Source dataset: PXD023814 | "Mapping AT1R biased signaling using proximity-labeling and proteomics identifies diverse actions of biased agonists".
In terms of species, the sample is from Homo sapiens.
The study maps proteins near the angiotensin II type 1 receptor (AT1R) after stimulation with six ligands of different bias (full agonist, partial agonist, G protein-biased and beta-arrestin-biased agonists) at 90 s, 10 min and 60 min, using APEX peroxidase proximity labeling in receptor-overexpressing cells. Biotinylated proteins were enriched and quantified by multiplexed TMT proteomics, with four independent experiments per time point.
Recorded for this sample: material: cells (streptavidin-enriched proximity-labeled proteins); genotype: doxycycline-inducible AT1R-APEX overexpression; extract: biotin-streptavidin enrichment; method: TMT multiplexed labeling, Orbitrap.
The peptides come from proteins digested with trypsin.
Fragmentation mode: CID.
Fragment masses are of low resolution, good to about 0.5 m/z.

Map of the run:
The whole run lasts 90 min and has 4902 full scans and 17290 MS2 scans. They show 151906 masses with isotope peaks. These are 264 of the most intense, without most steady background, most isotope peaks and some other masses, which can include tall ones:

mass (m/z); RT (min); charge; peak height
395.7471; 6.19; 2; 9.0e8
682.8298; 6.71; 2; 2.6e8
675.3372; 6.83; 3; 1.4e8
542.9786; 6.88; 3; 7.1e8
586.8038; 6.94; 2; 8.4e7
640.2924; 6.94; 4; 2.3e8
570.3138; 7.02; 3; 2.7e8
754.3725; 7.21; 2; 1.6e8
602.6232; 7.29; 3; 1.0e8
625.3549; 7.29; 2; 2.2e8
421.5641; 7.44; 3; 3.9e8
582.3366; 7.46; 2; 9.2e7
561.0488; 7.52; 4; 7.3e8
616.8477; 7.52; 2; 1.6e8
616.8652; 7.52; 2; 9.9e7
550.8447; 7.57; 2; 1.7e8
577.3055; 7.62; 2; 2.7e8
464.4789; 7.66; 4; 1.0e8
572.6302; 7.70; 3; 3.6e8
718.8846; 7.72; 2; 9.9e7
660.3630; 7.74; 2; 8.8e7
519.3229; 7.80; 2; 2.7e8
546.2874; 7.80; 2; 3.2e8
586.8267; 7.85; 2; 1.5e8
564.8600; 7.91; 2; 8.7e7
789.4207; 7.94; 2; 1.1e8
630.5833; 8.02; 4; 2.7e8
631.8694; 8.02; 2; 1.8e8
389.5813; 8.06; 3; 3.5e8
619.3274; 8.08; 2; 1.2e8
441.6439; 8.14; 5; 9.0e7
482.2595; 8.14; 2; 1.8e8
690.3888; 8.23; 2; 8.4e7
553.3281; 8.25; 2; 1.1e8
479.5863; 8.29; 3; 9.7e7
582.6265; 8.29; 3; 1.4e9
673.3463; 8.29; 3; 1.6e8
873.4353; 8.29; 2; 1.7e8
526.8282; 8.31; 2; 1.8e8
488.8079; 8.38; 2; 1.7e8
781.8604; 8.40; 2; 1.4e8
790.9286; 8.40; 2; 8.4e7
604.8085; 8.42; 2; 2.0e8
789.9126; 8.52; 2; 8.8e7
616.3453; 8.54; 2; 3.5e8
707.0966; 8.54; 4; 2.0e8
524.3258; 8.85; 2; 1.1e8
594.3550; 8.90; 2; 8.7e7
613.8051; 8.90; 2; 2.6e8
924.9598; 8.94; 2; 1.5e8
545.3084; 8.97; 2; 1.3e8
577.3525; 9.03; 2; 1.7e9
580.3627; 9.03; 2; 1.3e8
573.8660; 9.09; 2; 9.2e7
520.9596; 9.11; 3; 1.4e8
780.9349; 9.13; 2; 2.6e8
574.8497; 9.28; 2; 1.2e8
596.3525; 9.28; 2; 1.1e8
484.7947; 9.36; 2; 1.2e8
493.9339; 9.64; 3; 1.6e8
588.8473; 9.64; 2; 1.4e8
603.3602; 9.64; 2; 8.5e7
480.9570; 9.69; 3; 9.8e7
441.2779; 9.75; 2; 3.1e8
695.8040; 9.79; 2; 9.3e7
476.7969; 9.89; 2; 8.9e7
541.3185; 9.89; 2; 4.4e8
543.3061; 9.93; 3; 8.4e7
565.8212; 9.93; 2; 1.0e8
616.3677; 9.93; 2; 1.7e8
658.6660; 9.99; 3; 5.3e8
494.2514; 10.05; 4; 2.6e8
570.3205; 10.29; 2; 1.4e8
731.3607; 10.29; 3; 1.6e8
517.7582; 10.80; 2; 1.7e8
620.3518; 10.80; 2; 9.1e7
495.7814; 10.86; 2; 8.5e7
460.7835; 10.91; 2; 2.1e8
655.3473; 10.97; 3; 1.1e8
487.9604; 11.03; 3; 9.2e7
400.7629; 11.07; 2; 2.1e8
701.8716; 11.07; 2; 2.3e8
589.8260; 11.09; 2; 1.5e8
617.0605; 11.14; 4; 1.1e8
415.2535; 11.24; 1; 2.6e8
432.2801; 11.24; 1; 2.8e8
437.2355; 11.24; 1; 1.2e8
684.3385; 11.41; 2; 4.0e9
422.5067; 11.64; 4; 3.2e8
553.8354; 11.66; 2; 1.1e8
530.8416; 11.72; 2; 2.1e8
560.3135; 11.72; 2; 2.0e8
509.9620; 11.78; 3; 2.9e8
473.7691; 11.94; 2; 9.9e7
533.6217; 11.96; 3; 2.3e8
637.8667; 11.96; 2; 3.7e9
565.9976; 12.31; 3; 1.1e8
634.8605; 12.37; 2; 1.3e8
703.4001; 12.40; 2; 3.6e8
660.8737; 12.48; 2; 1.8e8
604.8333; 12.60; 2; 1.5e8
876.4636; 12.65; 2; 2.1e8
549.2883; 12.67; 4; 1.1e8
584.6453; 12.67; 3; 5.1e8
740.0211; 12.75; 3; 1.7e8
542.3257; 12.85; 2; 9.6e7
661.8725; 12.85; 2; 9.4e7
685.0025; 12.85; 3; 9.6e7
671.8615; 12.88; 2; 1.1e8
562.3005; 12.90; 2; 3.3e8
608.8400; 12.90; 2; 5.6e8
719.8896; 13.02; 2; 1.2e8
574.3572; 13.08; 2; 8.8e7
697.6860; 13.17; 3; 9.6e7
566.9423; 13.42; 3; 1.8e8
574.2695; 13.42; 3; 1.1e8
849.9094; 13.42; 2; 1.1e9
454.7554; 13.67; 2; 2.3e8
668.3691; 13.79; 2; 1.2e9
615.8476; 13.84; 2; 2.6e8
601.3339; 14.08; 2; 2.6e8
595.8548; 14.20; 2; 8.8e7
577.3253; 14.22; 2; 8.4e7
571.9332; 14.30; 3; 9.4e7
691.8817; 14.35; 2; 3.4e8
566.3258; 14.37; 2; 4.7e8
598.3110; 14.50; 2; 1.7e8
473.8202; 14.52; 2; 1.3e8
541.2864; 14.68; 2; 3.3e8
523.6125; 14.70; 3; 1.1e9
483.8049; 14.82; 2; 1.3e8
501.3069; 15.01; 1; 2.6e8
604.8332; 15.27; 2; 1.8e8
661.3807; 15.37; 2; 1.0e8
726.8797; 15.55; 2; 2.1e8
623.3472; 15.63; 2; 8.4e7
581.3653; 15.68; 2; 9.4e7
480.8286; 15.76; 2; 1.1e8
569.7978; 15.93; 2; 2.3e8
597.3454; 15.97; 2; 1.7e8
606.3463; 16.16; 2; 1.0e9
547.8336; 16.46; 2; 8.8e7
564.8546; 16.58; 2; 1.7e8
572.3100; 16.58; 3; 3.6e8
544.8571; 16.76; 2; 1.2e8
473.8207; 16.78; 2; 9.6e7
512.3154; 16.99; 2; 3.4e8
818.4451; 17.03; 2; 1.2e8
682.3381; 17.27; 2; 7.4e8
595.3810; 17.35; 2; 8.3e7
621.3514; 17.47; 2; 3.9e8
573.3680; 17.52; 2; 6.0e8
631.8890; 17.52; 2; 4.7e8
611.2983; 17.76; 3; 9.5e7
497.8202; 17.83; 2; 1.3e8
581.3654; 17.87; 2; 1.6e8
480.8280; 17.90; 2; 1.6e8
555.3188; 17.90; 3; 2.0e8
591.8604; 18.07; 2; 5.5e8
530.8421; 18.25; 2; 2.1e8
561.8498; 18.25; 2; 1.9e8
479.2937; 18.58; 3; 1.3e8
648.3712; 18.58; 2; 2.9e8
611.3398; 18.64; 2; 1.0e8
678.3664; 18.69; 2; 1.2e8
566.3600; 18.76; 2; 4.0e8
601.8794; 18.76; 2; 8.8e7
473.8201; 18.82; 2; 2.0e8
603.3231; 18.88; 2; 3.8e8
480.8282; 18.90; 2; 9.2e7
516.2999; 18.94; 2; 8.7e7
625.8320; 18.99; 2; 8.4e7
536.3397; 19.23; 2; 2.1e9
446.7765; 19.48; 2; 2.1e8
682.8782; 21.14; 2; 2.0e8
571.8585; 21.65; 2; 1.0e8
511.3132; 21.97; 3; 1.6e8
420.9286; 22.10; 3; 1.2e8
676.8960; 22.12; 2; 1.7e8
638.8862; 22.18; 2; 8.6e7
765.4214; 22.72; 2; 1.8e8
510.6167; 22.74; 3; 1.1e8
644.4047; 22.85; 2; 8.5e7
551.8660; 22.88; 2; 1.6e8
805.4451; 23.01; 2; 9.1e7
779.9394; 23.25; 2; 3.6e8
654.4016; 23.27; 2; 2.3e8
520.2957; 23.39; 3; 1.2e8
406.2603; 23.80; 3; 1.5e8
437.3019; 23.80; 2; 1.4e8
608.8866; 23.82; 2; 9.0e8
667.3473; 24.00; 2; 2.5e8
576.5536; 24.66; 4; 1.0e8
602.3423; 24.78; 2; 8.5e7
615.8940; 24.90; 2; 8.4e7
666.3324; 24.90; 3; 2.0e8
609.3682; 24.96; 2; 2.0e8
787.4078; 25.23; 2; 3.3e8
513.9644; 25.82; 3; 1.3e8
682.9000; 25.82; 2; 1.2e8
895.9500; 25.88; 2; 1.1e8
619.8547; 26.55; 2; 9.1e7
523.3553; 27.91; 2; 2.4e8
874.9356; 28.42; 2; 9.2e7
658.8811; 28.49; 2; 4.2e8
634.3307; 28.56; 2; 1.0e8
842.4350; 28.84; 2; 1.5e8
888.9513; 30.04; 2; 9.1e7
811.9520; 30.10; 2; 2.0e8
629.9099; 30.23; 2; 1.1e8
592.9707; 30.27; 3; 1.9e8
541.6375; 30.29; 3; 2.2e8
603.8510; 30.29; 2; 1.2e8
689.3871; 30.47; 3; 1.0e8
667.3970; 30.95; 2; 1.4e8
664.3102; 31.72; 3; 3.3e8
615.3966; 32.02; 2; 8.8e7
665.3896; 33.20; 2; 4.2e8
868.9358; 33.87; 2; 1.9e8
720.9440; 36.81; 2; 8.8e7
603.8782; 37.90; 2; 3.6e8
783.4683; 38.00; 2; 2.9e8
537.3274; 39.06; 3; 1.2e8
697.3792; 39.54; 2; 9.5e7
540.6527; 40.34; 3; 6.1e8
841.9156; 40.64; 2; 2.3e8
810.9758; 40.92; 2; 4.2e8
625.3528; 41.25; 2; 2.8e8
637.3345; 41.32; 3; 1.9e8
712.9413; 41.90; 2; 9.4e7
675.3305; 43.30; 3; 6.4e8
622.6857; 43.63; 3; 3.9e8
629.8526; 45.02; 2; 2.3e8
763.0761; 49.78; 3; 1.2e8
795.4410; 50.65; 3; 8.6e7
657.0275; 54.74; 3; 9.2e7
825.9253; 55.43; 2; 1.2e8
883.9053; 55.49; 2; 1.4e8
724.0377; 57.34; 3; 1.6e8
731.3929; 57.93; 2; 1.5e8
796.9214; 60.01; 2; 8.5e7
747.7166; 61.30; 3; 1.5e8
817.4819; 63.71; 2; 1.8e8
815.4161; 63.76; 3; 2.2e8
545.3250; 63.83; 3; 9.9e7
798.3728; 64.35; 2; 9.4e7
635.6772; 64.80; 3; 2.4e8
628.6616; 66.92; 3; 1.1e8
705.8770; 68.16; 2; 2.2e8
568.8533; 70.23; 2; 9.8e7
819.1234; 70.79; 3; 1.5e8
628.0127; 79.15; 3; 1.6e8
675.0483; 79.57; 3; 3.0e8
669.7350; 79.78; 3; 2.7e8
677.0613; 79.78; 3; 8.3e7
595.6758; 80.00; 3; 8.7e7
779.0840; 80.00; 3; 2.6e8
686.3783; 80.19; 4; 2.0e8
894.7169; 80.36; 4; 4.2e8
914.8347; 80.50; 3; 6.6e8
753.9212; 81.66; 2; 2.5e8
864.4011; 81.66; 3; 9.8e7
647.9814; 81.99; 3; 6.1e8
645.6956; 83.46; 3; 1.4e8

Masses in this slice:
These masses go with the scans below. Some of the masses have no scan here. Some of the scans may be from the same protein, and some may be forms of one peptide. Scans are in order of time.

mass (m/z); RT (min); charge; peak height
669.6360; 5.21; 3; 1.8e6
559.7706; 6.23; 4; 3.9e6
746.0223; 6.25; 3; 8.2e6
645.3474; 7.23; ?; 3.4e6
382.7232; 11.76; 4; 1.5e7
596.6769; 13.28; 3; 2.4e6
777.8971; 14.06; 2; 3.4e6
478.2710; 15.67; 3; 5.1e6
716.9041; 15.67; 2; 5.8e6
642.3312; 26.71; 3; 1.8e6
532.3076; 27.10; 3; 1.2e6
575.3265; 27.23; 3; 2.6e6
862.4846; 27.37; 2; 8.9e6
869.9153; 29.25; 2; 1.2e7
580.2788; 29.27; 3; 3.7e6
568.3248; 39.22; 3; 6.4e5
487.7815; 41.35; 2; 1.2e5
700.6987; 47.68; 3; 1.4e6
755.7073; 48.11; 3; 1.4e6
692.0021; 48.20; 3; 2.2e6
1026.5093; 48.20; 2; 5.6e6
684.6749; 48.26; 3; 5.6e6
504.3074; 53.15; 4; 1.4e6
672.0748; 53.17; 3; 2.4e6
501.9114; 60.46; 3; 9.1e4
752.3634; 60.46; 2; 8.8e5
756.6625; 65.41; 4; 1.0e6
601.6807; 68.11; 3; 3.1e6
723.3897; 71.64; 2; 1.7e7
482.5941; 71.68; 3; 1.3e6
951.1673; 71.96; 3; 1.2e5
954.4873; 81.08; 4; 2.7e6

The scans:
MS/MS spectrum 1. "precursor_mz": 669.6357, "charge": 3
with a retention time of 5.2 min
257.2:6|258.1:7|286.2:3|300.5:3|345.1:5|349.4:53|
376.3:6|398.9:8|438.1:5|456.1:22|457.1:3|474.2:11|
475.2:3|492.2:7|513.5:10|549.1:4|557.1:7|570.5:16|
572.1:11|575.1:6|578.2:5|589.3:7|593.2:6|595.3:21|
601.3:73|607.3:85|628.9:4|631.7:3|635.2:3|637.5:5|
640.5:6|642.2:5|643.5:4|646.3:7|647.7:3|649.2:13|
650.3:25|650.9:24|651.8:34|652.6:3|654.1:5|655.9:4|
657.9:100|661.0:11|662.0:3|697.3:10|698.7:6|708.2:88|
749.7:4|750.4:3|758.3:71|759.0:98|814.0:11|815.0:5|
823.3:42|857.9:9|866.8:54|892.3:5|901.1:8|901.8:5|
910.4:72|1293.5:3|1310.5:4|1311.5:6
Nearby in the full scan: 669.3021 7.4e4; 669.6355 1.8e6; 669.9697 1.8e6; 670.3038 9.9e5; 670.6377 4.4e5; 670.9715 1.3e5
Proposed sequence: STSSETDC(+57.02)NDNVPSHK(+229.16) - 99%
Source protein: GRB2-associated-binding protein 1 (GAB1, Q13480)
Ions assigned: y2²⁺ at 257.2; b3-H2O at 258.1; b4-H2O at 345.1; y4²⁺ at 349.4; y1 at 376.3; y5²⁺ at 398.9; y6²⁺ at 456.1; b5-H2O at 474.2; b5-H2O isotope at 475.2; b5 at 492.2; y2 or y7²⁺ at 513.5; y8²⁺ at 570.5; y13-H2O³⁺ at 572.1; b6 at 593.2; y14³⁺ at 607.3; y9²⁺ at 650.3; b12²⁺ at 655.9; y4 at 697.3; b7 at 708.2; y11²⁺ at 758.3; y12-H2O²⁺ at 814.0; y12²⁺ at 823.3; y13²⁺ at 866.8; y6 at 910.4; b12 at 1310.5

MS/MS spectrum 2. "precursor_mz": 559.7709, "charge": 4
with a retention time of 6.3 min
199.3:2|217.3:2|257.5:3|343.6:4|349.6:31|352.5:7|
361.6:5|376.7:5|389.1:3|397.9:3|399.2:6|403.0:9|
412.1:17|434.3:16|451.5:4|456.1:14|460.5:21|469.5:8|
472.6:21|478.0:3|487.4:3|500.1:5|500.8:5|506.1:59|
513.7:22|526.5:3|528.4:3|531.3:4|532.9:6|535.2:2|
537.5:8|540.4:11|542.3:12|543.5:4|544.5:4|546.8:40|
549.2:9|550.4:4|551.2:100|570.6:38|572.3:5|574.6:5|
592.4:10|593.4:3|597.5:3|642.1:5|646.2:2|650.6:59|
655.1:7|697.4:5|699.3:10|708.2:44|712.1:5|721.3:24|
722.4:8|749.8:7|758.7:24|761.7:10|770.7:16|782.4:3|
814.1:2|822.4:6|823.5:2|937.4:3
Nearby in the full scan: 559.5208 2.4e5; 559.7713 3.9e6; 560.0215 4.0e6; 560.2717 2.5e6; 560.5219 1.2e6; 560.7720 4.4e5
Against scan 1, this peptide measures about 229.17 Da heavier. The peaks in common include scan 1's y4, y4²⁺, y6²⁺, y8²⁺, y9²⁺ and y11²⁺. Moved by the same mass, divided by the ion's charge: scan 1's b5 to 721.3, b6 to 822.4, b7 to 937.4, b12²⁺ to 770.7.
Proposed sequence: (+229.16)-STSSETDC(+57.02)NDNVPSHK(+229.16) - 99%
Source protein: GRB2-associated-binding protein 1 (GAB1, Q13480)
Ions assigned: y4²⁺ at 349.6; y9³⁺ at 434.3; y6²⁺ at 456.1; y10³⁺ at 472.6; b3-H2O at 487.4; y11³⁺ at 506.1; y7²⁺ or y2 at 513.7; b8-H2O²⁺ at 540.4; b8²⁺ or y12³⁺ at 549.2; y8²⁺ at 570.6; b4 at 592.4; b4 isotope at 593.4; y9²⁺ at 650.6; y4 at 697.4; y10²⁺ at 708.2; b5 at 721.3; b5 isotope at 722.4; y11²⁺ at 758.7; b12²⁺ at 770.7; b6 at 822.4; b6 isotope at 823.5; b7 at 937.4

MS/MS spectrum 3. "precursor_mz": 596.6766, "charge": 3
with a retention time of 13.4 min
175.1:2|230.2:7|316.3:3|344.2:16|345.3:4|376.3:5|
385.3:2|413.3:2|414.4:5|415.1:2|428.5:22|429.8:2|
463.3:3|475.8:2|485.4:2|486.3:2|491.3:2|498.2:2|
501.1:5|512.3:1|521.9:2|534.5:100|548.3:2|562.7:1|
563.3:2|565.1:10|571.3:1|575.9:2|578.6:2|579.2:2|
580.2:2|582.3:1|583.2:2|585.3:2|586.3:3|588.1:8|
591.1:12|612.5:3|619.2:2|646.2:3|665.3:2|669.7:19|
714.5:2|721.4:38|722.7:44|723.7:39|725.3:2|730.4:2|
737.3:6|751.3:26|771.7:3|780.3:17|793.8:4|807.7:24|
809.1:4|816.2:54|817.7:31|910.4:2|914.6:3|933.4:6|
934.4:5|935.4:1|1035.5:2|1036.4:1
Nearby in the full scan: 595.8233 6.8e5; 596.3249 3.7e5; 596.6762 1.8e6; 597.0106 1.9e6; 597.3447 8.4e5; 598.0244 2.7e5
Proposed sequence: (+229.16)-NPGK(+229.16)PDGVNYIR - 99%
Source protein: Junctional adhesion molecule C (JAM3, Q9BX67)
Ions assigned: y1 at 175.1; a1 at 316.3; b1 at 344.2; a2 at 413.3; b4²⁺ at 428.5; b6²⁺ at 534.5; y4 at 565.1; b8²⁺ at 612.5; b9²⁺ at 669.7; y6 at 721.4; y11²⁺ at 722.7; b10²⁺ at 751.3; b11²⁺ at 807.7; y8 at 933.4; y8 isotope at 934.4

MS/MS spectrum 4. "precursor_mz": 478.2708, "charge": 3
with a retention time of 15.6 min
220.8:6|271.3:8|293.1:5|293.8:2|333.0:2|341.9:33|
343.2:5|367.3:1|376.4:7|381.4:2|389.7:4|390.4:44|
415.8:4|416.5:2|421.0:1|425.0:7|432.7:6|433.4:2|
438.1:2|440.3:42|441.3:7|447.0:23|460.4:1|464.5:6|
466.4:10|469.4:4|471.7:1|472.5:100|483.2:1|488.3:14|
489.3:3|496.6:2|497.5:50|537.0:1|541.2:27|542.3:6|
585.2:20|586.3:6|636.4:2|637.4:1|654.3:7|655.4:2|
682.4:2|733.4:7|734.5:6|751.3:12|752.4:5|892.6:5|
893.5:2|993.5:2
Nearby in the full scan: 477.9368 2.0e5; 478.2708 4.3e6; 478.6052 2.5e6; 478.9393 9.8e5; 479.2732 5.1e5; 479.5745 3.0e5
Proposed sequence: (+229.16)-EEPPPLTPPAR - 99%
Source protein: 182 kDa tankyrase-1-binding protein (TNKS1BP1, Q9C0C2)
Ions assigned: y4²⁺ at 220.8; y5²⁺ at 271.3; b4²⁺ at 341.9; y3 at 343.2; y7²⁺ at 376.4; b5²⁺ at 390.4; y8-H2O²⁺ at 415.8; y8²⁺ at 425.0; y4 at 440.3; y4 isotope at 441.3; b6²⁺ at 447.0; precursor-H2O³⁺ at 472.5; b2 at 488.3; b2 isotope at 489.3; b7²⁺ at 497.5; y5 at 541.2; y5 isotope at 542.3; b3 at 585.2; b3 isotope at 586.3; b4 at 682.4; y7-H2O at 733.4; y7 at 751.3; y7 isotope at 752.4; b6 at 892.6; b6 isotope at 893.5; b7 at 993.5

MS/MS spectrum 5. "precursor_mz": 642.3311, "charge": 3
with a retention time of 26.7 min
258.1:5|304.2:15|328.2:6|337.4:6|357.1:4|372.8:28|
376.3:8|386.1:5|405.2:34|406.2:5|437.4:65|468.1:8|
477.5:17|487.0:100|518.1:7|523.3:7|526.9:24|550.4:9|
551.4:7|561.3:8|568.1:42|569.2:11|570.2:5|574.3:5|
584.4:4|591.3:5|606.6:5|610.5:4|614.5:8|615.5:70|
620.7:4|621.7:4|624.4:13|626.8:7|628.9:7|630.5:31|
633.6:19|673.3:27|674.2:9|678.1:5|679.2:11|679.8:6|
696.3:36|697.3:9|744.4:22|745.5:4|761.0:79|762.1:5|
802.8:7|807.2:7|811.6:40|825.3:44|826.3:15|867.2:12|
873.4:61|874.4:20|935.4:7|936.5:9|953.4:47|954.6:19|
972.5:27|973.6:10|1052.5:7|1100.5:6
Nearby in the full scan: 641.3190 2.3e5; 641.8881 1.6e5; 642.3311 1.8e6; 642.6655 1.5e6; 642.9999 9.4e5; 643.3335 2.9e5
Proposed sequence: (+229.16)-VSASVAEVQEQYTER - 99%
Source protein: Inverted formin-2 (INF2, Q27J81)
Ions assigned: y2 at 304.2; b6²⁺ at 372.8; y3 at 405.2; y3 isotope at 406.2; b7²⁺ at 437.4; y7²⁺ at 477.5; b8²⁺ at 487.0; y8²⁺ at 526.9; y4 at 568.1; y4 isotope at 569.2; b4 at 574.3; y9²⁺ at 591.3; b10²⁺ at 615.5; y10²⁺ at 626.8; b5 at 673.3; b5 isotope at 674.2; b11²⁺ or y5-NH3 at 679.2; y5 at 696.3; y5 isotope at 697.3; b6 at 744.4; b6 isotope at 745.5; b12²⁺ at 761.0; b13²⁺ at 811.6; y6 at 825.3; y6 isotope at 826.3; b7 at 873.4; b7 isotope at 874.4; y7 at 953.4; b8 at 972.5; b8 isotope at 973.6; y8 at 1052.5; b9 at 1100.5

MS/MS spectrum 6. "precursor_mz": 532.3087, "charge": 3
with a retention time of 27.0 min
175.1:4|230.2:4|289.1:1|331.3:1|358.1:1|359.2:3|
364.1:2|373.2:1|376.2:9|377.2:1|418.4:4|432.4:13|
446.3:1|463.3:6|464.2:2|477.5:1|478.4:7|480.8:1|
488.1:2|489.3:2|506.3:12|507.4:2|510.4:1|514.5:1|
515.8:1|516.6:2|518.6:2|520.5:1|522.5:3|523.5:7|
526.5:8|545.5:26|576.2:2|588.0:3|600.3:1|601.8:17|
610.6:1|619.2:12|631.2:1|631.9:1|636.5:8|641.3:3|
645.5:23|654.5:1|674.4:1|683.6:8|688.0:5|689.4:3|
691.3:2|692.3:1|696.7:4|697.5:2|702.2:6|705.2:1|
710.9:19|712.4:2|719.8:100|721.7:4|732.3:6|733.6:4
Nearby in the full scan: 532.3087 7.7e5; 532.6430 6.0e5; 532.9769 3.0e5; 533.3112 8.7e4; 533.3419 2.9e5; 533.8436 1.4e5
Proposed sequence: (+229.16)-EFK(+229.16)PEISMR - 90%
Source protein: Protein diaphanous homolog 3 (DIAPH3, Q9NSV4)
Ions assigned: y1 at 175.1; b1 at 359.2; y3-NH3 at 376.2; y3-NH3 isotope at 377.2; b3²⁺ at 432.4; y4 or b2 at 506.3; y7²⁺ or b5²⁺ at 545.5; b6²⁺ at 601.8; y8²⁺ at 619.2; b7-H2O²⁺ at 636.5; b7²⁺ at 645.5; b8²⁺ at 710.9; y6 at 732.3

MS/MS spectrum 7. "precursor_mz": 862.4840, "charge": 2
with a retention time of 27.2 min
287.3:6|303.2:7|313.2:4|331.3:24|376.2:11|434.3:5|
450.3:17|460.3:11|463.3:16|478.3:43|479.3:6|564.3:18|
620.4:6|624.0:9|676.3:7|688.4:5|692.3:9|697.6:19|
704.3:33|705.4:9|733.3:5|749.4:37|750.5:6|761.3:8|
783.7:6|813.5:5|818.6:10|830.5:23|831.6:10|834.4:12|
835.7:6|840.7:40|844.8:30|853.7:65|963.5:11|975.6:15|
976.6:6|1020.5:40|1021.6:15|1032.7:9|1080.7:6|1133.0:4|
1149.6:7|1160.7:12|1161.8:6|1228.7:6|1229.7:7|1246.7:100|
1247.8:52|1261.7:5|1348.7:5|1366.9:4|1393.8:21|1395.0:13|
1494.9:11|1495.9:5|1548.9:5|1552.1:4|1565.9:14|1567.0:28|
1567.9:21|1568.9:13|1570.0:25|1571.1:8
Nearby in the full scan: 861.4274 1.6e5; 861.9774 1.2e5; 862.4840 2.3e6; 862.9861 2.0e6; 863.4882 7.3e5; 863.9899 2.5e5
Proposed sequence: (+229.16)-TFPEGTLGQTSK(+229.16) - 99%
Source protein: GRB2-associated-binding protein 1 (GAB1, Q13480)
Ions assigned: a1 at 303.2; b1 at 331.3; y1 at 376.2; a2 at 450.3; b2-H2O at 460.3; y2 at 463.3; b2 at 478.3; b2 isotope at 479.3; y3 at 564.3; y10²⁺ at 624.0; a4 at 676.3; y11-H2O²⁺ at 688.4; y4 at 692.3; y11²⁺ at 697.6; b4 at 704.3; b4 isotope at 705.4; a5 at 733.3; y5 at 749.4; y5 isotope at 750.5; b5 at 761.3; a6 at 834.4; precursor-H2O²⁺ at 853.7; y7 at 963.5; b7 at 975.6; b7 isotope at 976.6; y8 at 1020.5; y8 isotope at 1021.6; b8 at 1032.7; y9 at 1149.6; b9 at 1160.7; b9 isotope at 1161.8; y10-H2O at 1228.7; y10-NH3 at 1229.7; y10 at 1246.7; y10 isotope at 1247.8; b10 at 1261.7; b11 at 1348.7; y11 at 1393.8; y11 isotope at 1395.0

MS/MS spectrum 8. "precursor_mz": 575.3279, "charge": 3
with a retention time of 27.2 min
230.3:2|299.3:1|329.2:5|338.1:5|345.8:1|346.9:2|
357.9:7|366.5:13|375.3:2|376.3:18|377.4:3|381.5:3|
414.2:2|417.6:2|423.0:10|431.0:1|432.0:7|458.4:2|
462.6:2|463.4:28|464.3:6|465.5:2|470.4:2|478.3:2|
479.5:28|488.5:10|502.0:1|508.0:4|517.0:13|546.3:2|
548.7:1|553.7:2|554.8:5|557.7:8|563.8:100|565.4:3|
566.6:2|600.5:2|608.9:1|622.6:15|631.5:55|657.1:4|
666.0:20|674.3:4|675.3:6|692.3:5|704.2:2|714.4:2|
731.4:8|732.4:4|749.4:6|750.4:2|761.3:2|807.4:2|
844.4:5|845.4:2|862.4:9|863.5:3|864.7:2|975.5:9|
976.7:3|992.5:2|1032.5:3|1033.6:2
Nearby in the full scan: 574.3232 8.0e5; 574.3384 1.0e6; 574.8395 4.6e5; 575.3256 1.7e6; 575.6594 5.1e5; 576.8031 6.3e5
The same neutral mass as scan 7, at another charge and at about the same time. Shared peaks include scan 7's b2, b4, b7, b8, y1, y2, y4 and y5.
Proposed sequence: (+229.16)-TFPEGTLGQTSK(+229.16) - 99%
Source protein: GRB2-associated-binding protein 1 (GAB1, Q13480)
Ions assigned: y4²⁺ at 346.9; y5²⁺ at 375.3; y1 at 376.3; y1 isotope at 377.4; y6-H2O²⁺ or b6-H2O²⁺ at 423.0; y2 at 463.4; y2 isotope at 464.3; b2 at 478.3; b7-H2O²⁺ at 479.5; b7²⁺ at 488.5; b8²⁺ at 517.0; b10-H2O²⁺ at 622.6; b10²⁺ at 631.5; b11-H2O²⁺ at 666.0; y4-H2O at 674.3; y4 at 692.3; b4 at 704.2; y5-H2O at 731.4; y5 at 749.4; y5 isotope at 750.4; b6 or y6 at 862.4; b7 at 975.5; b7 isotope at 976.7; b8 at 1032.5; b8 isotope at 1033.6

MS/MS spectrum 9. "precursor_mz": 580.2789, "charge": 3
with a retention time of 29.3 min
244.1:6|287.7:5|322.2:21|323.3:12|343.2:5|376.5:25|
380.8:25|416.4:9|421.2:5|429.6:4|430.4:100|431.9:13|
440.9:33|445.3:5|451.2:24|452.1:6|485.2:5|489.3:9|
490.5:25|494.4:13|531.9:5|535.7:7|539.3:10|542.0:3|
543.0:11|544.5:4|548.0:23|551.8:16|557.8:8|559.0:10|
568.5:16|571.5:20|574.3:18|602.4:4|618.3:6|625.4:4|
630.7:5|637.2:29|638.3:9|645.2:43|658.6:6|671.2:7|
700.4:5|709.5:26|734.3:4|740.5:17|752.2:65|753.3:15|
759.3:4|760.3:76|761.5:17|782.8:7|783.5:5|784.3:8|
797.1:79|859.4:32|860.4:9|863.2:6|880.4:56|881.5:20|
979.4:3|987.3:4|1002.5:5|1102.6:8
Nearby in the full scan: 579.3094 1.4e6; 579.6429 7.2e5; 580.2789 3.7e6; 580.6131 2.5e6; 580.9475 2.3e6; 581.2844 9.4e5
Proposed sequence: (+229.16)-SQEADVQDWEFR - 99%
Source protein: 182 kDa tankyrase-1-binding protein (TNKS1BP1, Q9C0C2)
Ions assigned: y2 at 322.2; y5²⁺ at 376.5; b5²⁺ at 380.8; b6-H2O²⁺ at 421.2; b6²⁺ at 430.4; y6-H2O²⁺ at 431.9; y6²⁺ at 440.9; b2 at 445.3; y3 at 451.2; y3 isotope at 452.1; b7-H2O²⁺ at 485.2; y7²⁺ at 490.5; b7²⁺ at 494.4; b8-H2O²⁺ at 543.0; y8²⁺ at 548.0; b8²⁺ at 551.8; b3 at 574.3; y4 at 637.2; y4 isotope at 638.3; b9²⁺ or b4 at 645.2; b10-H2O²⁺ at 700.4; b10²⁺ at 709.5; y5-H2O at 734.3; y5 at 752.2; y5 isotope at 753.3; b5 at 760.3; b5 isotope at 761.5; b11²⁺ at 782.8; b6 at 859.4; b6 isotope at 860.4; y6 at 880.4; y6 isotope at 881.5; y7 at 979.4; b7 at 987.3; b8 at 1102.6

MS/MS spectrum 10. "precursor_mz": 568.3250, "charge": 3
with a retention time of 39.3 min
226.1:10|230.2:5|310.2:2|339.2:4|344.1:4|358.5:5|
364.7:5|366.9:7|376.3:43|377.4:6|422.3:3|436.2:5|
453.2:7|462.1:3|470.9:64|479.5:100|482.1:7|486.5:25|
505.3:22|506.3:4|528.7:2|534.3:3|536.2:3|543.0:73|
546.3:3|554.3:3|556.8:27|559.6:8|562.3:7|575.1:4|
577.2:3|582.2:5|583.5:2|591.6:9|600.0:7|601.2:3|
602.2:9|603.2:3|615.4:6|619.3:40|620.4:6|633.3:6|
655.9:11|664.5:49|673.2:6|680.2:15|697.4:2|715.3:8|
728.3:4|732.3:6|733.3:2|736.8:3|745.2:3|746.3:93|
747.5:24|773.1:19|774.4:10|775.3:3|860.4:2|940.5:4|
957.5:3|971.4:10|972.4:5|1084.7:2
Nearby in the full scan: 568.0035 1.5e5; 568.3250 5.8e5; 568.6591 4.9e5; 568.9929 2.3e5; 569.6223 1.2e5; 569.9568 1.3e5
Proposed sequence: (+229.16)-NAMSLPQLNEK(+229.16) - 99%
Source protein: Cdc42 effector protein 4 (CDC42EP4, Q9H3Q1)
Ions assigned: b1 at 344.1; y1 at 376.3; y1 isotope at 377.4; y6²⁺ at 479.5; b7²⁺ at 486.5; y2 at 505.3; y2 isotope at 506.3; b8²⁺ at 543.0; b3 at 546.3; y3-NH3 at 602.2; y3-NH3 isotope at 603.2; b4-H2O at 615.4; y3 at 619.3; y3 isotope at 620.4; b4 at 633.3; b10²⁺ at 664.5; y10²⁺ at 680.2; y4 at 732.3; y4 isotope at 733.3; b5 at 746.3; b5 isotope at 747.5; y5 at 860.4; y6 at 957.5; b7 at 971.4; b7 isotope at 972.4; b8 at 1084.7

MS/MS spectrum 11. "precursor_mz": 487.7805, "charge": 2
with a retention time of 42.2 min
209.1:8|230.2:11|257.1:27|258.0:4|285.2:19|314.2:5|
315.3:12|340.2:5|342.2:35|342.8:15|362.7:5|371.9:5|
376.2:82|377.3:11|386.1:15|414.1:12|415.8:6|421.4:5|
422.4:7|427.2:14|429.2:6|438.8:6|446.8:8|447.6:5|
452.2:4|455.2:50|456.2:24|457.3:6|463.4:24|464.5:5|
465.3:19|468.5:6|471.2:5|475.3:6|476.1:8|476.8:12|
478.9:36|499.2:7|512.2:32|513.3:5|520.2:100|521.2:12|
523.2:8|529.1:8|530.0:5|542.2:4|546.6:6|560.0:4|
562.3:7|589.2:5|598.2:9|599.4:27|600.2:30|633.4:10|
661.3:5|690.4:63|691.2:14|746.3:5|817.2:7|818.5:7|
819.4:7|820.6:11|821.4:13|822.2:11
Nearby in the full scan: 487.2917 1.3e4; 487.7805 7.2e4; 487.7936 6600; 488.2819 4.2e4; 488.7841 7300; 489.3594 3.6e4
Proposed sequence: no reliable match

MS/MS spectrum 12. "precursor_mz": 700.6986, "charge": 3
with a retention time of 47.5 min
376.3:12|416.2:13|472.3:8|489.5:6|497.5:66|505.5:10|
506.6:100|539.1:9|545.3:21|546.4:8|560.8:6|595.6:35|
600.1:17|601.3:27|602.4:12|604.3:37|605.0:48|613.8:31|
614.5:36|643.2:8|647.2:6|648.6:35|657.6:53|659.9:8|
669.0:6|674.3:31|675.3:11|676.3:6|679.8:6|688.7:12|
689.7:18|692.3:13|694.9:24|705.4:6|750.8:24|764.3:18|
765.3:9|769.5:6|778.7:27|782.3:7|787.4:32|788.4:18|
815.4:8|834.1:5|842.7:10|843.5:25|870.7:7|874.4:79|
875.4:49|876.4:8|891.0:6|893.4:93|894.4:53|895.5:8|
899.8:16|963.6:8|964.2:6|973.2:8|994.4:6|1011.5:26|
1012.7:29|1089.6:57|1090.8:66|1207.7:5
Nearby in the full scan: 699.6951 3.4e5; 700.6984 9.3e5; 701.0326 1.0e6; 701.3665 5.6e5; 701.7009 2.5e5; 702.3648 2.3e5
Proposed sequence: (+229.16)-IEEYEPVHSLEELQR - 99%
Source protein: Cell surface hyaluronidase CEMIP2 (CEMIP2, Q9UHN6)
Ions assigned: y3 at 416.2; b2 at 472.3; y8²⁺ at 506.6; y4 at 545.3; y4 isotope at 546.4; b3 at 601.3; b3 isotope at 602.4; y10²⁺ at 604.3; b8²⁺ at 613.8; b9²⁺ at 657.6; y11-H2O²⁺ at 659.9; y11²⁺ at 669.0; y5 at 674.3; y5 isotope at 675.3; precursor-H2O³⁺ at 694.9; y12²⁺ at 750.8; b4 at 764.3; b4 isotope at 765.3; b11²⁺ at 778.7; y6 at 787.4; y6 isotope at 788.4; y13²⁺ at 815.4; b12²⁺ at 842.7; y7 at 874.4; y7 isotope at 875.4; b5 at 893.4; b5 isotope at 894.4; b13²⁺ at 899.8; b14²⁺ at 963.6; y8-NH3 at 994.4; y8 at 1011.5; b7 at 1089.6; y10 at 1207.7

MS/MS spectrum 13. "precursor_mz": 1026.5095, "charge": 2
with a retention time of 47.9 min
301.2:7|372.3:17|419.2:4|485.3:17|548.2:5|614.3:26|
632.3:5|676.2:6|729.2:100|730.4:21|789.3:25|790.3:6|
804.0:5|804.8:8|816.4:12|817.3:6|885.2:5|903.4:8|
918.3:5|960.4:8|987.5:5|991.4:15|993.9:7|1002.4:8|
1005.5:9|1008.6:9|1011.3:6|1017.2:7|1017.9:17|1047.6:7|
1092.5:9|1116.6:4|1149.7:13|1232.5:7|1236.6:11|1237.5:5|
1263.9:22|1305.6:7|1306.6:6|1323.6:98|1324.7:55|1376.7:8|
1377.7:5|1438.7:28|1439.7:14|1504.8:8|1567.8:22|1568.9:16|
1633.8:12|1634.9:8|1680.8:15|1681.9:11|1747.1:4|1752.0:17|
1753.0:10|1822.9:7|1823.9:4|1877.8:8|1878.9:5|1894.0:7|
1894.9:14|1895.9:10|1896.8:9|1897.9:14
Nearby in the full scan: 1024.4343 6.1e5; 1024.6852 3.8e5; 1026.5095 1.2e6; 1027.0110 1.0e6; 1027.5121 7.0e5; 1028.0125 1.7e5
Proposed sequence: (+229.16)-AALEDSSGSSELQEIMR - 99%
Source protein: Epidermal growth factor receptor kinase substrate 8 (EPS8, Q12929)
Ions assigned: b1 at 301.2; b2 at 372.3; y3 at 419.2; b3 at 485.3; y4 at 548.2; b4 at 614.3; y5 at 676.2; b5 at 729.2; b5 isotope at 730.4; y6 at 789.3; y6 isotope at 790.3; b6 at 816.4; b6 isotope at 817.3; b7 at 903.4; y7 at 918.3; b8 at 960.4; y8-H2O at 987.5; y8 at 1005.5; b9 at 1047.6; y9 at 1092.5; b10-H2O at 1116.6; y10 at 1149.7; y11 at 1236.6; y11 isotope at 1237.5; y12-H2O at 1305.6; y12 at 1323.6; y12 isotope at 1324.7; b12 at 1376.7; b12 isotope at 1377.7; y13 at 1438.7; y13 isotope at 1439.7; b13 at 1504.8; y14 at 1567.8; y14 isotope at 1568.9; b14 at 1633.8; b14 isotope at 1634.9; y15 at 1680.8; y15 isotope at 1681.9; b15 at 1747.1; y16 at 1752.0; y16 isotope at 1753.0; b16 at 1877.8; b16 isotope at 1878.9

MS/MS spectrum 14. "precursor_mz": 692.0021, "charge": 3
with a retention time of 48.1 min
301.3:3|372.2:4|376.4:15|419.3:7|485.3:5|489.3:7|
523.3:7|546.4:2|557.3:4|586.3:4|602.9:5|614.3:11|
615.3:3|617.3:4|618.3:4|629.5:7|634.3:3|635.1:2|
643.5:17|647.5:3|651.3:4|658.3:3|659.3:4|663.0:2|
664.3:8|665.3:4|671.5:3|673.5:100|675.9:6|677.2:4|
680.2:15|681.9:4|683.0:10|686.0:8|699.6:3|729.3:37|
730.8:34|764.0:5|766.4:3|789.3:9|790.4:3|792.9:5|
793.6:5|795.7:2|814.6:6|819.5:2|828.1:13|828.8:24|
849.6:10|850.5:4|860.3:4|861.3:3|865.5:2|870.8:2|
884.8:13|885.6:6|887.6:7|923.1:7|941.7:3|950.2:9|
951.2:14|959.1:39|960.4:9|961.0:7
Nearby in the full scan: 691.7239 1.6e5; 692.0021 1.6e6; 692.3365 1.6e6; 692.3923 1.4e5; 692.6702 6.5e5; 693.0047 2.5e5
Relative to scan 13, the neutral mass is about 21.98 Da heavier. The peaks in common include scan 13's b2, b3, b4, b5 and y6.
Proposed sequence: (+229.16)-AALEDSSGSSELQEIMR and a sodium ion in place of a proton (+21.982 Da), position not fixed by the fragments - 90%
Source protein: Epidermal growth factor receptor kinase substrate 8 (EPS8, Q12929)
Ions assigned: b2 at 372.2; b3 at 485.3; b4 at 614.3; b4 isotope at 615.3; b11²⁺ at 643.5; y5-H2O at 658.3; y12²⁺ at 673.5; precursor-H2O³⁺ at 686.0; b5 at 729.3; y13²⁺ at 730.8; y6 at 789.3; y6 isotope at 790.4; b14²⁺ at 828.8; b15²⁺ at 884.8; b16²⁺ at 950.2

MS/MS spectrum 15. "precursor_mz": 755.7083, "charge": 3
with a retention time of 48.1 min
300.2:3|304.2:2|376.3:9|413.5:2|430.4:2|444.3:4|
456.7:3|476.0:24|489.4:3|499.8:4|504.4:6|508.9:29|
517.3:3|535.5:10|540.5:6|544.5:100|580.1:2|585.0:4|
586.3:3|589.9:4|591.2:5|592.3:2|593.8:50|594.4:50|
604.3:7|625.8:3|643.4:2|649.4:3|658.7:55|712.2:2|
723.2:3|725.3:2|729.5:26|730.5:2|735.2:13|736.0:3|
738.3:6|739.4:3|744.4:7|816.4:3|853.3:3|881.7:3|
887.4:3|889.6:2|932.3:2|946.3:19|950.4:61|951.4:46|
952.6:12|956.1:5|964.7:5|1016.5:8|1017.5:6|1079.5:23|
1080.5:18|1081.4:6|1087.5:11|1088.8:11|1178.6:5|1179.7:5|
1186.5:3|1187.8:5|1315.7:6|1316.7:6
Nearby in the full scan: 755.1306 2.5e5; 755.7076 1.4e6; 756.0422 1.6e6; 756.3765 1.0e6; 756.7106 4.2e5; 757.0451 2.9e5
Proposed sequence: (+229.16)-SLSSPDAEAVEPDFSSIER - 99%
Source protein: Inverted formin-2 (INF2, Q27J81)
Ions assigned: y2 at 304.2; b2 at 430.4; y8²⁺ at 476.0; a3 at 489.4; y4 at 504.4; b8²⁺ at 508.9; b3 at 517.3; b9-H2O²⁺ at 535.5; b9²⁺ at 544.5; b4-H2O at 586.3; y10²⁺ at 589.9; b10²⁺ at 593.8; b4 at 604.3; b11-H2O²⁺ at 649.4; b11²⁺ at 658.7; y13²⁺ at 725.3; y6 at 738.3; y6 isotope at 739.4; b6 at 816.4; y7 at 853.3; b7 at 887.4; y8 at 950.4; y8 isotope at 951.4; b8 at 1016.5; b8 isotope at 1017.5; y9 at 1079.5; y9 isotope at 1080.5; b9 at 1087.5; y10 at 1178.6; b10 at 1186.5; b11 at 1315.7

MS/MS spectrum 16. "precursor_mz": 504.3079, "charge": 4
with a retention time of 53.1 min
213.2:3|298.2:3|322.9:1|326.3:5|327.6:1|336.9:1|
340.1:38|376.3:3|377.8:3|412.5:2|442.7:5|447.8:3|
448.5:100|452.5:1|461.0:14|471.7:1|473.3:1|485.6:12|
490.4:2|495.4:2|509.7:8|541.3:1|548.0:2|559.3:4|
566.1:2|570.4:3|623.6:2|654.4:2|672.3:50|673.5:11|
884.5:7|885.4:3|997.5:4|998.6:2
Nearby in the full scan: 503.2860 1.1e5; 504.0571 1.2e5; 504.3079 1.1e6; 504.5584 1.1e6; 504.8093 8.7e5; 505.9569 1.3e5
Proposed sequence: (+229.16)-LDTIPDIPPPRPPK(+229.16) - 99%
Source protein: GRB2-associated-binding protein 1 (GAB1, Q13480)
Ions assigned: y7³⁺ at 340.1; y1 at 376.3; y8³⁺ at 377.8; y5²⁺ at 412.5; y10³⁺ at 448.5; y6²⁺ at 461.0; y2 at 473.3; y7²⁺ at 509.7; b8²⁺ at 548.0; b3 at 559.3; y3 at 570.4; y9²⁺ at 623.6; b4 or y10²⁺ at 672.3; b6 at 884.5; b6 isotope at 885.4; b7 at 997.5; b7 isotope at 998.6

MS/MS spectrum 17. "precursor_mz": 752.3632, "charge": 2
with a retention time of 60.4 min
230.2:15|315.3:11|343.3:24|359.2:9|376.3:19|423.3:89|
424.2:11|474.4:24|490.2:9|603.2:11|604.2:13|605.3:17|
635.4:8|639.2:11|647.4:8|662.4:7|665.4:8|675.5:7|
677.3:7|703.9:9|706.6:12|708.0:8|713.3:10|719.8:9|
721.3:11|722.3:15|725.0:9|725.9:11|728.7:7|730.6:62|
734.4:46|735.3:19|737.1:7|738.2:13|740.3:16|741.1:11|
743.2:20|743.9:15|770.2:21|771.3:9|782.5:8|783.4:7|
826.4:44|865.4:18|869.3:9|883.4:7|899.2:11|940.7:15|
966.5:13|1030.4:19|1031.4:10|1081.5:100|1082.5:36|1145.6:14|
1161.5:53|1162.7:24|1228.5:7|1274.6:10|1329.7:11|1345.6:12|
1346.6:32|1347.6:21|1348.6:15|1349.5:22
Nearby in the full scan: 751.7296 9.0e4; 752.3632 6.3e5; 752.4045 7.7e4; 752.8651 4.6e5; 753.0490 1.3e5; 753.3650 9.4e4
Proposed sequence: (+229.16)-IMMEMTDFTR - 99%
Source protein: Catenin alpha-1 (CTNNA1, P35221) (or a close relative)
Ions assigned: a1 at 315.3; b1 at 343.3; y3 at 423.3; y3 isotope at 424.2; b2 at 474.4; b3 at 605.3; y5 at 639.2; b4 at 734.4; b4 isotope at 735.3; precursor-H2O²⁺ at 743.2; y6 at 770.2; y6 isotope at 771.3; b5 at 865.4; y7 at 899.2; b6 at 966.5; y8 at 1030.4; y8 isotope at 1031.4; b7 at 1081.5; b7 isotope at 1082.5; y9 at 1161.5; y9 isotope at 1162.7; b8 at 1228.5; b9 at 1329.7

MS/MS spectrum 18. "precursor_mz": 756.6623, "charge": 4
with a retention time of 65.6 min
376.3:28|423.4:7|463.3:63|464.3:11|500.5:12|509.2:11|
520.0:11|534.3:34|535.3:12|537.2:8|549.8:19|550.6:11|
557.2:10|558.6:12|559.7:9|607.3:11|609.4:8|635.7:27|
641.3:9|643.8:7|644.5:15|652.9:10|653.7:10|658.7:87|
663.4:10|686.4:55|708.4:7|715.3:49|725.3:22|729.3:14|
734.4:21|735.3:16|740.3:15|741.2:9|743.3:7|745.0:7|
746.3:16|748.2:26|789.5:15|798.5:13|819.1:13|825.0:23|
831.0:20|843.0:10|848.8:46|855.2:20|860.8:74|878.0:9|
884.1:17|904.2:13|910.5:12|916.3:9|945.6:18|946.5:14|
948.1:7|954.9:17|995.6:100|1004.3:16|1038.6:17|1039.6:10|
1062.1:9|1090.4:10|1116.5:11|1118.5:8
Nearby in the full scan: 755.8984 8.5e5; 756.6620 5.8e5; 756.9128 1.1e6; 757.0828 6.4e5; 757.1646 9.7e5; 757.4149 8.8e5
Proposed sequence: (+229.16)-LQESTQTVQALQYSTVDGPLTASK(+229.16) - 99%
Source protein: Serine/threonine-protein kinase MRCK alpha (CDC42BPA, Q5VT25)
Ions assigned: y1 at 376.3; y6²⁺ at 423.4; y2 at 463.3; y2 isotope at 464.3; y3 at 534.3; y3 isotope at 535.3; y12²⁺ at 734.4; y13²⁺ at 798.5; y14²⁺ at 855.2; b13²⁺ at 860.8; b14²⁺ at 904.2; y16²⁺ or b15²⁺ at 954.9; y17²⁺ or b16²⁺ at 1004.3; b8 or y9 at 1116.5; y19²⁺ at 1118.5

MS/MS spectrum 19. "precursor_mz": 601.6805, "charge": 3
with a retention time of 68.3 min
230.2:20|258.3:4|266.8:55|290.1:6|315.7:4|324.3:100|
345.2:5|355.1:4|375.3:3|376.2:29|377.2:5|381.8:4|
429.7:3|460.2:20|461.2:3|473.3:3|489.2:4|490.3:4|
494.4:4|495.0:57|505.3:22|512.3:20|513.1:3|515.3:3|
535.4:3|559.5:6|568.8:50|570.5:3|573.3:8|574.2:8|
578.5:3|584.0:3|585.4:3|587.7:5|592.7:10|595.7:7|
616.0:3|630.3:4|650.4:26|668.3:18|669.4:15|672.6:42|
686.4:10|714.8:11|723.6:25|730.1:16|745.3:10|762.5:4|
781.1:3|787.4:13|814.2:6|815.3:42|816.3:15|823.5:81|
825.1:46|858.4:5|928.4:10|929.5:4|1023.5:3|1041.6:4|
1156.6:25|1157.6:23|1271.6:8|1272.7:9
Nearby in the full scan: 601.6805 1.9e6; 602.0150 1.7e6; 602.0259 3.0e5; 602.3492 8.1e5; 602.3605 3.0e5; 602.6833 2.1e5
Proposed sequence: (+229.16)-DDILEILDDRK(+229.16) - 99%
Source protein: Epidermal growth factor receptor kinase substrate 8 (EPS8, Q12929)
Ions assigned: y2²⁺ at 266.8; y3²⁺ at 324.3; b1 at 345.2; y1 at 376.2; y1 isotope at 377.2; y4²⁺ at 381.8; b2 at 460.2; b2 isotope at 461.2; y6²⁺ at 495.0; b7-H2O²⁺ at 512.3; y2-NH3 at 515.3; y7²⁺ at 559.5; b3 at 573.3; precursor-H2O³⁺ at 595.7; y8²⁺ at 616.0; y3-NH3 at 630.3; b4-H2O at 668.3; y9²⁺ at 672.6; b4 at 686.4; b10²⁺ at 714.8; y10²⁺ at 730.1; y4-NH3 at 745.3; y4 at 762.5; a5 at 787.4; b5 at 815.3; b5 isotope at 816.3; b6 at 928.4; b6 isotope at 929.5; b7 at 1041.6; b8 at 1156.6; b8 isotope at 1157.6; b9 at 1271.6

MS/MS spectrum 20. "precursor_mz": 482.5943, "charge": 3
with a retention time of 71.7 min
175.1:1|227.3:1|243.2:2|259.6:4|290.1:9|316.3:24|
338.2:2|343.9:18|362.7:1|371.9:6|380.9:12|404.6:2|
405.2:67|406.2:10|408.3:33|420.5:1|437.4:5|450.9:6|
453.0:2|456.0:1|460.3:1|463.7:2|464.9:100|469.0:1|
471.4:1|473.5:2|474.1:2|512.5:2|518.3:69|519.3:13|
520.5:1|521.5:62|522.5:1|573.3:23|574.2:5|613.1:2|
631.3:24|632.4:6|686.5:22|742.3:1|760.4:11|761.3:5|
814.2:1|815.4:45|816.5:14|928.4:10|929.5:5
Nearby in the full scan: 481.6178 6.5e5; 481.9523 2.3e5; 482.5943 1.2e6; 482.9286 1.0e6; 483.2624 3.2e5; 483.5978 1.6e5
Against scan 19, the neutral mass is about 357.26 Da lighter. Recurring here: scan 19's b3, b4, b5 and b6. Shifted by that mass, divided by the ion's charge: scan 19's y4 to 405.2 (y3 here), y6²⁺ to 316.3 (y5²⁺ here), y7²⁺ to 380.9 (y6²⁺ here), y8²⁺ to 437.4 (y7²⁺ here).
Proposed sequence: (+229.16)-DDILEILDDR - 99%
Source protein: Epidermal growth factor receptor kinase substrate 8 (EPS8, Q12929)
Ions assigned: y4²⁺ at 259.6; y2 at 290.1; y5²⁺ at 316.3; b4²⁺ at 343.9; y6-H2O²⁺ at 371.9; y6²⁺ at 380.9; y3 at 405.2; y3 isotope at 406.2; b5²⁺ at 408.3; y7²⁺ at 437.4; b6²⁺ at 464.9; y4 at 518.3; y4 isotope at 519.3; b7²⁺ at 521.5; b3 at 573.3; b3 isotope at 574.2; y5 at 631.3; y5 isotope at 632.4; b4 at 686.5; y6 at 760.4; y6 isotope at 761.3; b5 at 815.4; b5 isotope at 816.5; b6 at 928.4; b6 isotope at 929.5

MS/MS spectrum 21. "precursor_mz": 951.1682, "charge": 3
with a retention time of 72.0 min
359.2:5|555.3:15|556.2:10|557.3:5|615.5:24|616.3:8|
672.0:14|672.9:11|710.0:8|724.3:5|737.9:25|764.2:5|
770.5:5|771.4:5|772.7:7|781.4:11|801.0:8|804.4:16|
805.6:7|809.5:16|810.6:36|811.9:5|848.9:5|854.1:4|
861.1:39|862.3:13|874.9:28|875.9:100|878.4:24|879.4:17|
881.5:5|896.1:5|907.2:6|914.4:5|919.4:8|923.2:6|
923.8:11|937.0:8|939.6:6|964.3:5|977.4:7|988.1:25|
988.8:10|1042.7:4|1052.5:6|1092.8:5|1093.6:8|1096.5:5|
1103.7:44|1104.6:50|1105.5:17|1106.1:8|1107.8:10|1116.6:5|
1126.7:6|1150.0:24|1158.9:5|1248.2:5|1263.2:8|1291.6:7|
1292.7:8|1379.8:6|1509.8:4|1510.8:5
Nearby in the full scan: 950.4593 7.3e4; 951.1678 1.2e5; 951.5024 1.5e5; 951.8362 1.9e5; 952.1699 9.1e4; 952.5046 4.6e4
Proposed sequence: (+229.16)-EPGPPGLSHQLMSGMPGAPLLPEGPR - 99%
Source protein: Microtubule-associated protein tau (MAPT, P10636)
Ions assigned: b1 at 359.2; y5 at 555.3; b10²⁺ at 615.5; b11²⁺ at 672.0; b12²⁺ at 737.9; y7 at 781.4; b14²⁺ at 809.5; b15²⁺ at 874.9; y17²⁺ at 875.9; y8 at 878.4; y8 isotope at 879.4; b16-H2O²⁺ at 914.4; b16²⁺ at 923.8; y19²⁺ at 988.1; b20²⁺ at 1092.8; y11 at 1103.7; y13 at 1291.6; y15 at 1509.8; y15 isotope at 1510.8

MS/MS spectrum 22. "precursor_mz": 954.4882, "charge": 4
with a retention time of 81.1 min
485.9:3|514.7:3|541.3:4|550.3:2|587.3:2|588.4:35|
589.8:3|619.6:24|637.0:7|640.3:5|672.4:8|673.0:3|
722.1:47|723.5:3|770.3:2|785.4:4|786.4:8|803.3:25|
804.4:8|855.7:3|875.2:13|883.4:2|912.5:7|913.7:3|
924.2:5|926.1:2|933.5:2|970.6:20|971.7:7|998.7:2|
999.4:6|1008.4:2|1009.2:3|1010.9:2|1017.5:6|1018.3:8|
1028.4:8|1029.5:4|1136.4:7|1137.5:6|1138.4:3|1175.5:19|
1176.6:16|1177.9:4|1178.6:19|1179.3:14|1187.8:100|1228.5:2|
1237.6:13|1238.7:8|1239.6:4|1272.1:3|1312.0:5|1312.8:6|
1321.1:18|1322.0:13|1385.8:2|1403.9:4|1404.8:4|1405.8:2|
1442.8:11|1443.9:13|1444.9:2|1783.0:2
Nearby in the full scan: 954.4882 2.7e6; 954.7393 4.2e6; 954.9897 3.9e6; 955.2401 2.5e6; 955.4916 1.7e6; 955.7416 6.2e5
Proposed sequence: (+229.16)-GDGESQPQFPAVPLEPLPTTEGTPGLPLQQAEER - 90%
Source protein: 182 kDa tankyrase-1-binding protein (TNKS1BP1, Q9C0C2)
Ions assigned: y8²⁺ at 485.9; b9²⁺ or b4 at 588.4; y11²⁺ at 619.6; b11²⁺ at 672.4; b12²⁺ at 722.1; b6-H2O at 785.4; b6-NH3 at 786.4; b6 at 803.3; b6 isotope at 804.4; b7-NH3 at 883.4; y17²⁺ at 912.5; y8 at 970.6; y8 isotope at 971.7; y19²⁺ at 1017.5; b8 at 1028.4; b8 isotope at 1029.5; b9 at 1175.5; b9 isotope at 1176.6; y22-NH3²⁺ or y22-H2O²⁺ at 1178.6; y11 at 1237.6; y11 isotope at 1238.7; y24²⁺ at 1272.1; y25²⁺ at 1321.1; b12 at 1442.8

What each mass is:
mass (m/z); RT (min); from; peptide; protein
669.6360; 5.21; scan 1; STSSETDC(+57.02)NDNVPSHK(+229.16); GAB1
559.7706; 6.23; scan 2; (+229.16)-STSSETDC(+57.02)NDNVPSHK(+229.16); GAB1
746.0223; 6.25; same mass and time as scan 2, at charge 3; (+229.16)-STSSETDC(+57.02)NDNVPSHK(+229.16); GAB1
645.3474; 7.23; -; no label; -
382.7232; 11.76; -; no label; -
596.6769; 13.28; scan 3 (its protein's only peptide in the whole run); (+229.16)-NPGK(+229.16)PDGVNYIR; JAM3 (rests on one peptide)
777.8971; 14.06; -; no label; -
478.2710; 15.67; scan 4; (+229.16)-EEPPPLTPPAR; TNKS1BP1
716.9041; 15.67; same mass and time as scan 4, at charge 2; (+229.16)-EEPPPLTPPAR; TNKS1BP1
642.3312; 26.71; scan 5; (+229.16)-VSASVAEVQEQYTER; INF2
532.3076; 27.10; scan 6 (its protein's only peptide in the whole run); (+229.16)-EFK(+229.16)PEISMR; DIAPH3 (rests on one peptide)
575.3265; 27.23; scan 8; (+229.16)-TFPEGTLGQTSK(+229.16); GAB1
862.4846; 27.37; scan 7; (+229.16)-TFPEGTLGQTSK(+229.16); GAB1
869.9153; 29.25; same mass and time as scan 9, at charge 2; (+229.16)-SQEADVQDWEFR; TNKS1BP1
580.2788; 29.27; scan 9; (+229.16)-SQEADVQDWEFR; TNKS1BP1
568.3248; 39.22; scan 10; (+229.16)-NAMSLPQLNEK(+229.16); CDC42EP4
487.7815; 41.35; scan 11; no label; -
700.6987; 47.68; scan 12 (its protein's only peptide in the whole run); (+229.16)-IEEYEPVHSLEELQR; CEMIP2 (rests on one peptide)
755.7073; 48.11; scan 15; (+229.16)-SLSSPDAEAVEPDFSSIER; INF2
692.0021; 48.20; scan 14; (+229.16)-AALEDSSGSSELQEIMR with a sodium ion in place of a proton (+21.982 Da); the site is not settled; EPS8
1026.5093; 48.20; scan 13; (+229.16)-AALEDSSGSSELQEIMR; EPS8
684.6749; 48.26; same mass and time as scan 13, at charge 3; (+229.16)-AALEDSSGSSELQEIMR; EPS8
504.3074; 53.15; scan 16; (+229.16)-LDTIPDIPPPRPPK(+229.16); GAB1
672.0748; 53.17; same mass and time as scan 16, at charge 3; (+229.16)-LDTIPDIPPPRPPK(+229.16); GAB1
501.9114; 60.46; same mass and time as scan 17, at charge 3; (+229.16)-IMMEMTDFTR; CTNNA1 (or a close relative)
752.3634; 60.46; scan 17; (+229.16)-IMMEMTDFTR; CTNNA1 (or a close relative)
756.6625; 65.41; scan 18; (+229.16)-LQESTQTVQALQYSTVDGPLTASK(+229.16); CDC42BPA
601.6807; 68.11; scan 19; (+229.16)-DDILEILDDRK(+229.16); EPS8
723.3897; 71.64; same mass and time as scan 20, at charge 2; (+229.16)-DDILEILDDR; EPS8
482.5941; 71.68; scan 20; (+229.16)-DDILEILDDR; EPS8
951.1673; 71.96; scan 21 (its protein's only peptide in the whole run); (+229.16)-EPGPPGLSHQLMSGMPGAPLLPEGPR; MAPT (rests on one peptide)
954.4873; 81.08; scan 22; (+229.16)-GDGESQPQFPAVPLEPLPTTEGTPGLPLQQAEER; TNKS1BP1

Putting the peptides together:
- Scans 1, 2, 7, 8 and 16: 3 peptides of GRB2-associated-binding protein 1 (GAB1, Q13480). These scans cover residues 206-221 and 322-347 of its 694 residues.
- Scans 4, 9 and 22: 3 peptides of 182 kDa tankyrase-1-binding protein (TNKS1BP1, Q9C0C2). These scans cover residues 125-135, 556-589 and 836-847 of its 1729 residues.
- Scans 5 and 15: 2 peptides of Inverted formin-2 (INF2, Q27J81). These scans cover residues 586-604 and 854-868 of its 1249 residues.
- Scans 13, 14, 19 and 20: 3 peptides of Epidermal growth factor receptor kinase substrate 8 (EPS8, Q12929). These scans cover residues 555-565 and 782-798 of its 822 residues.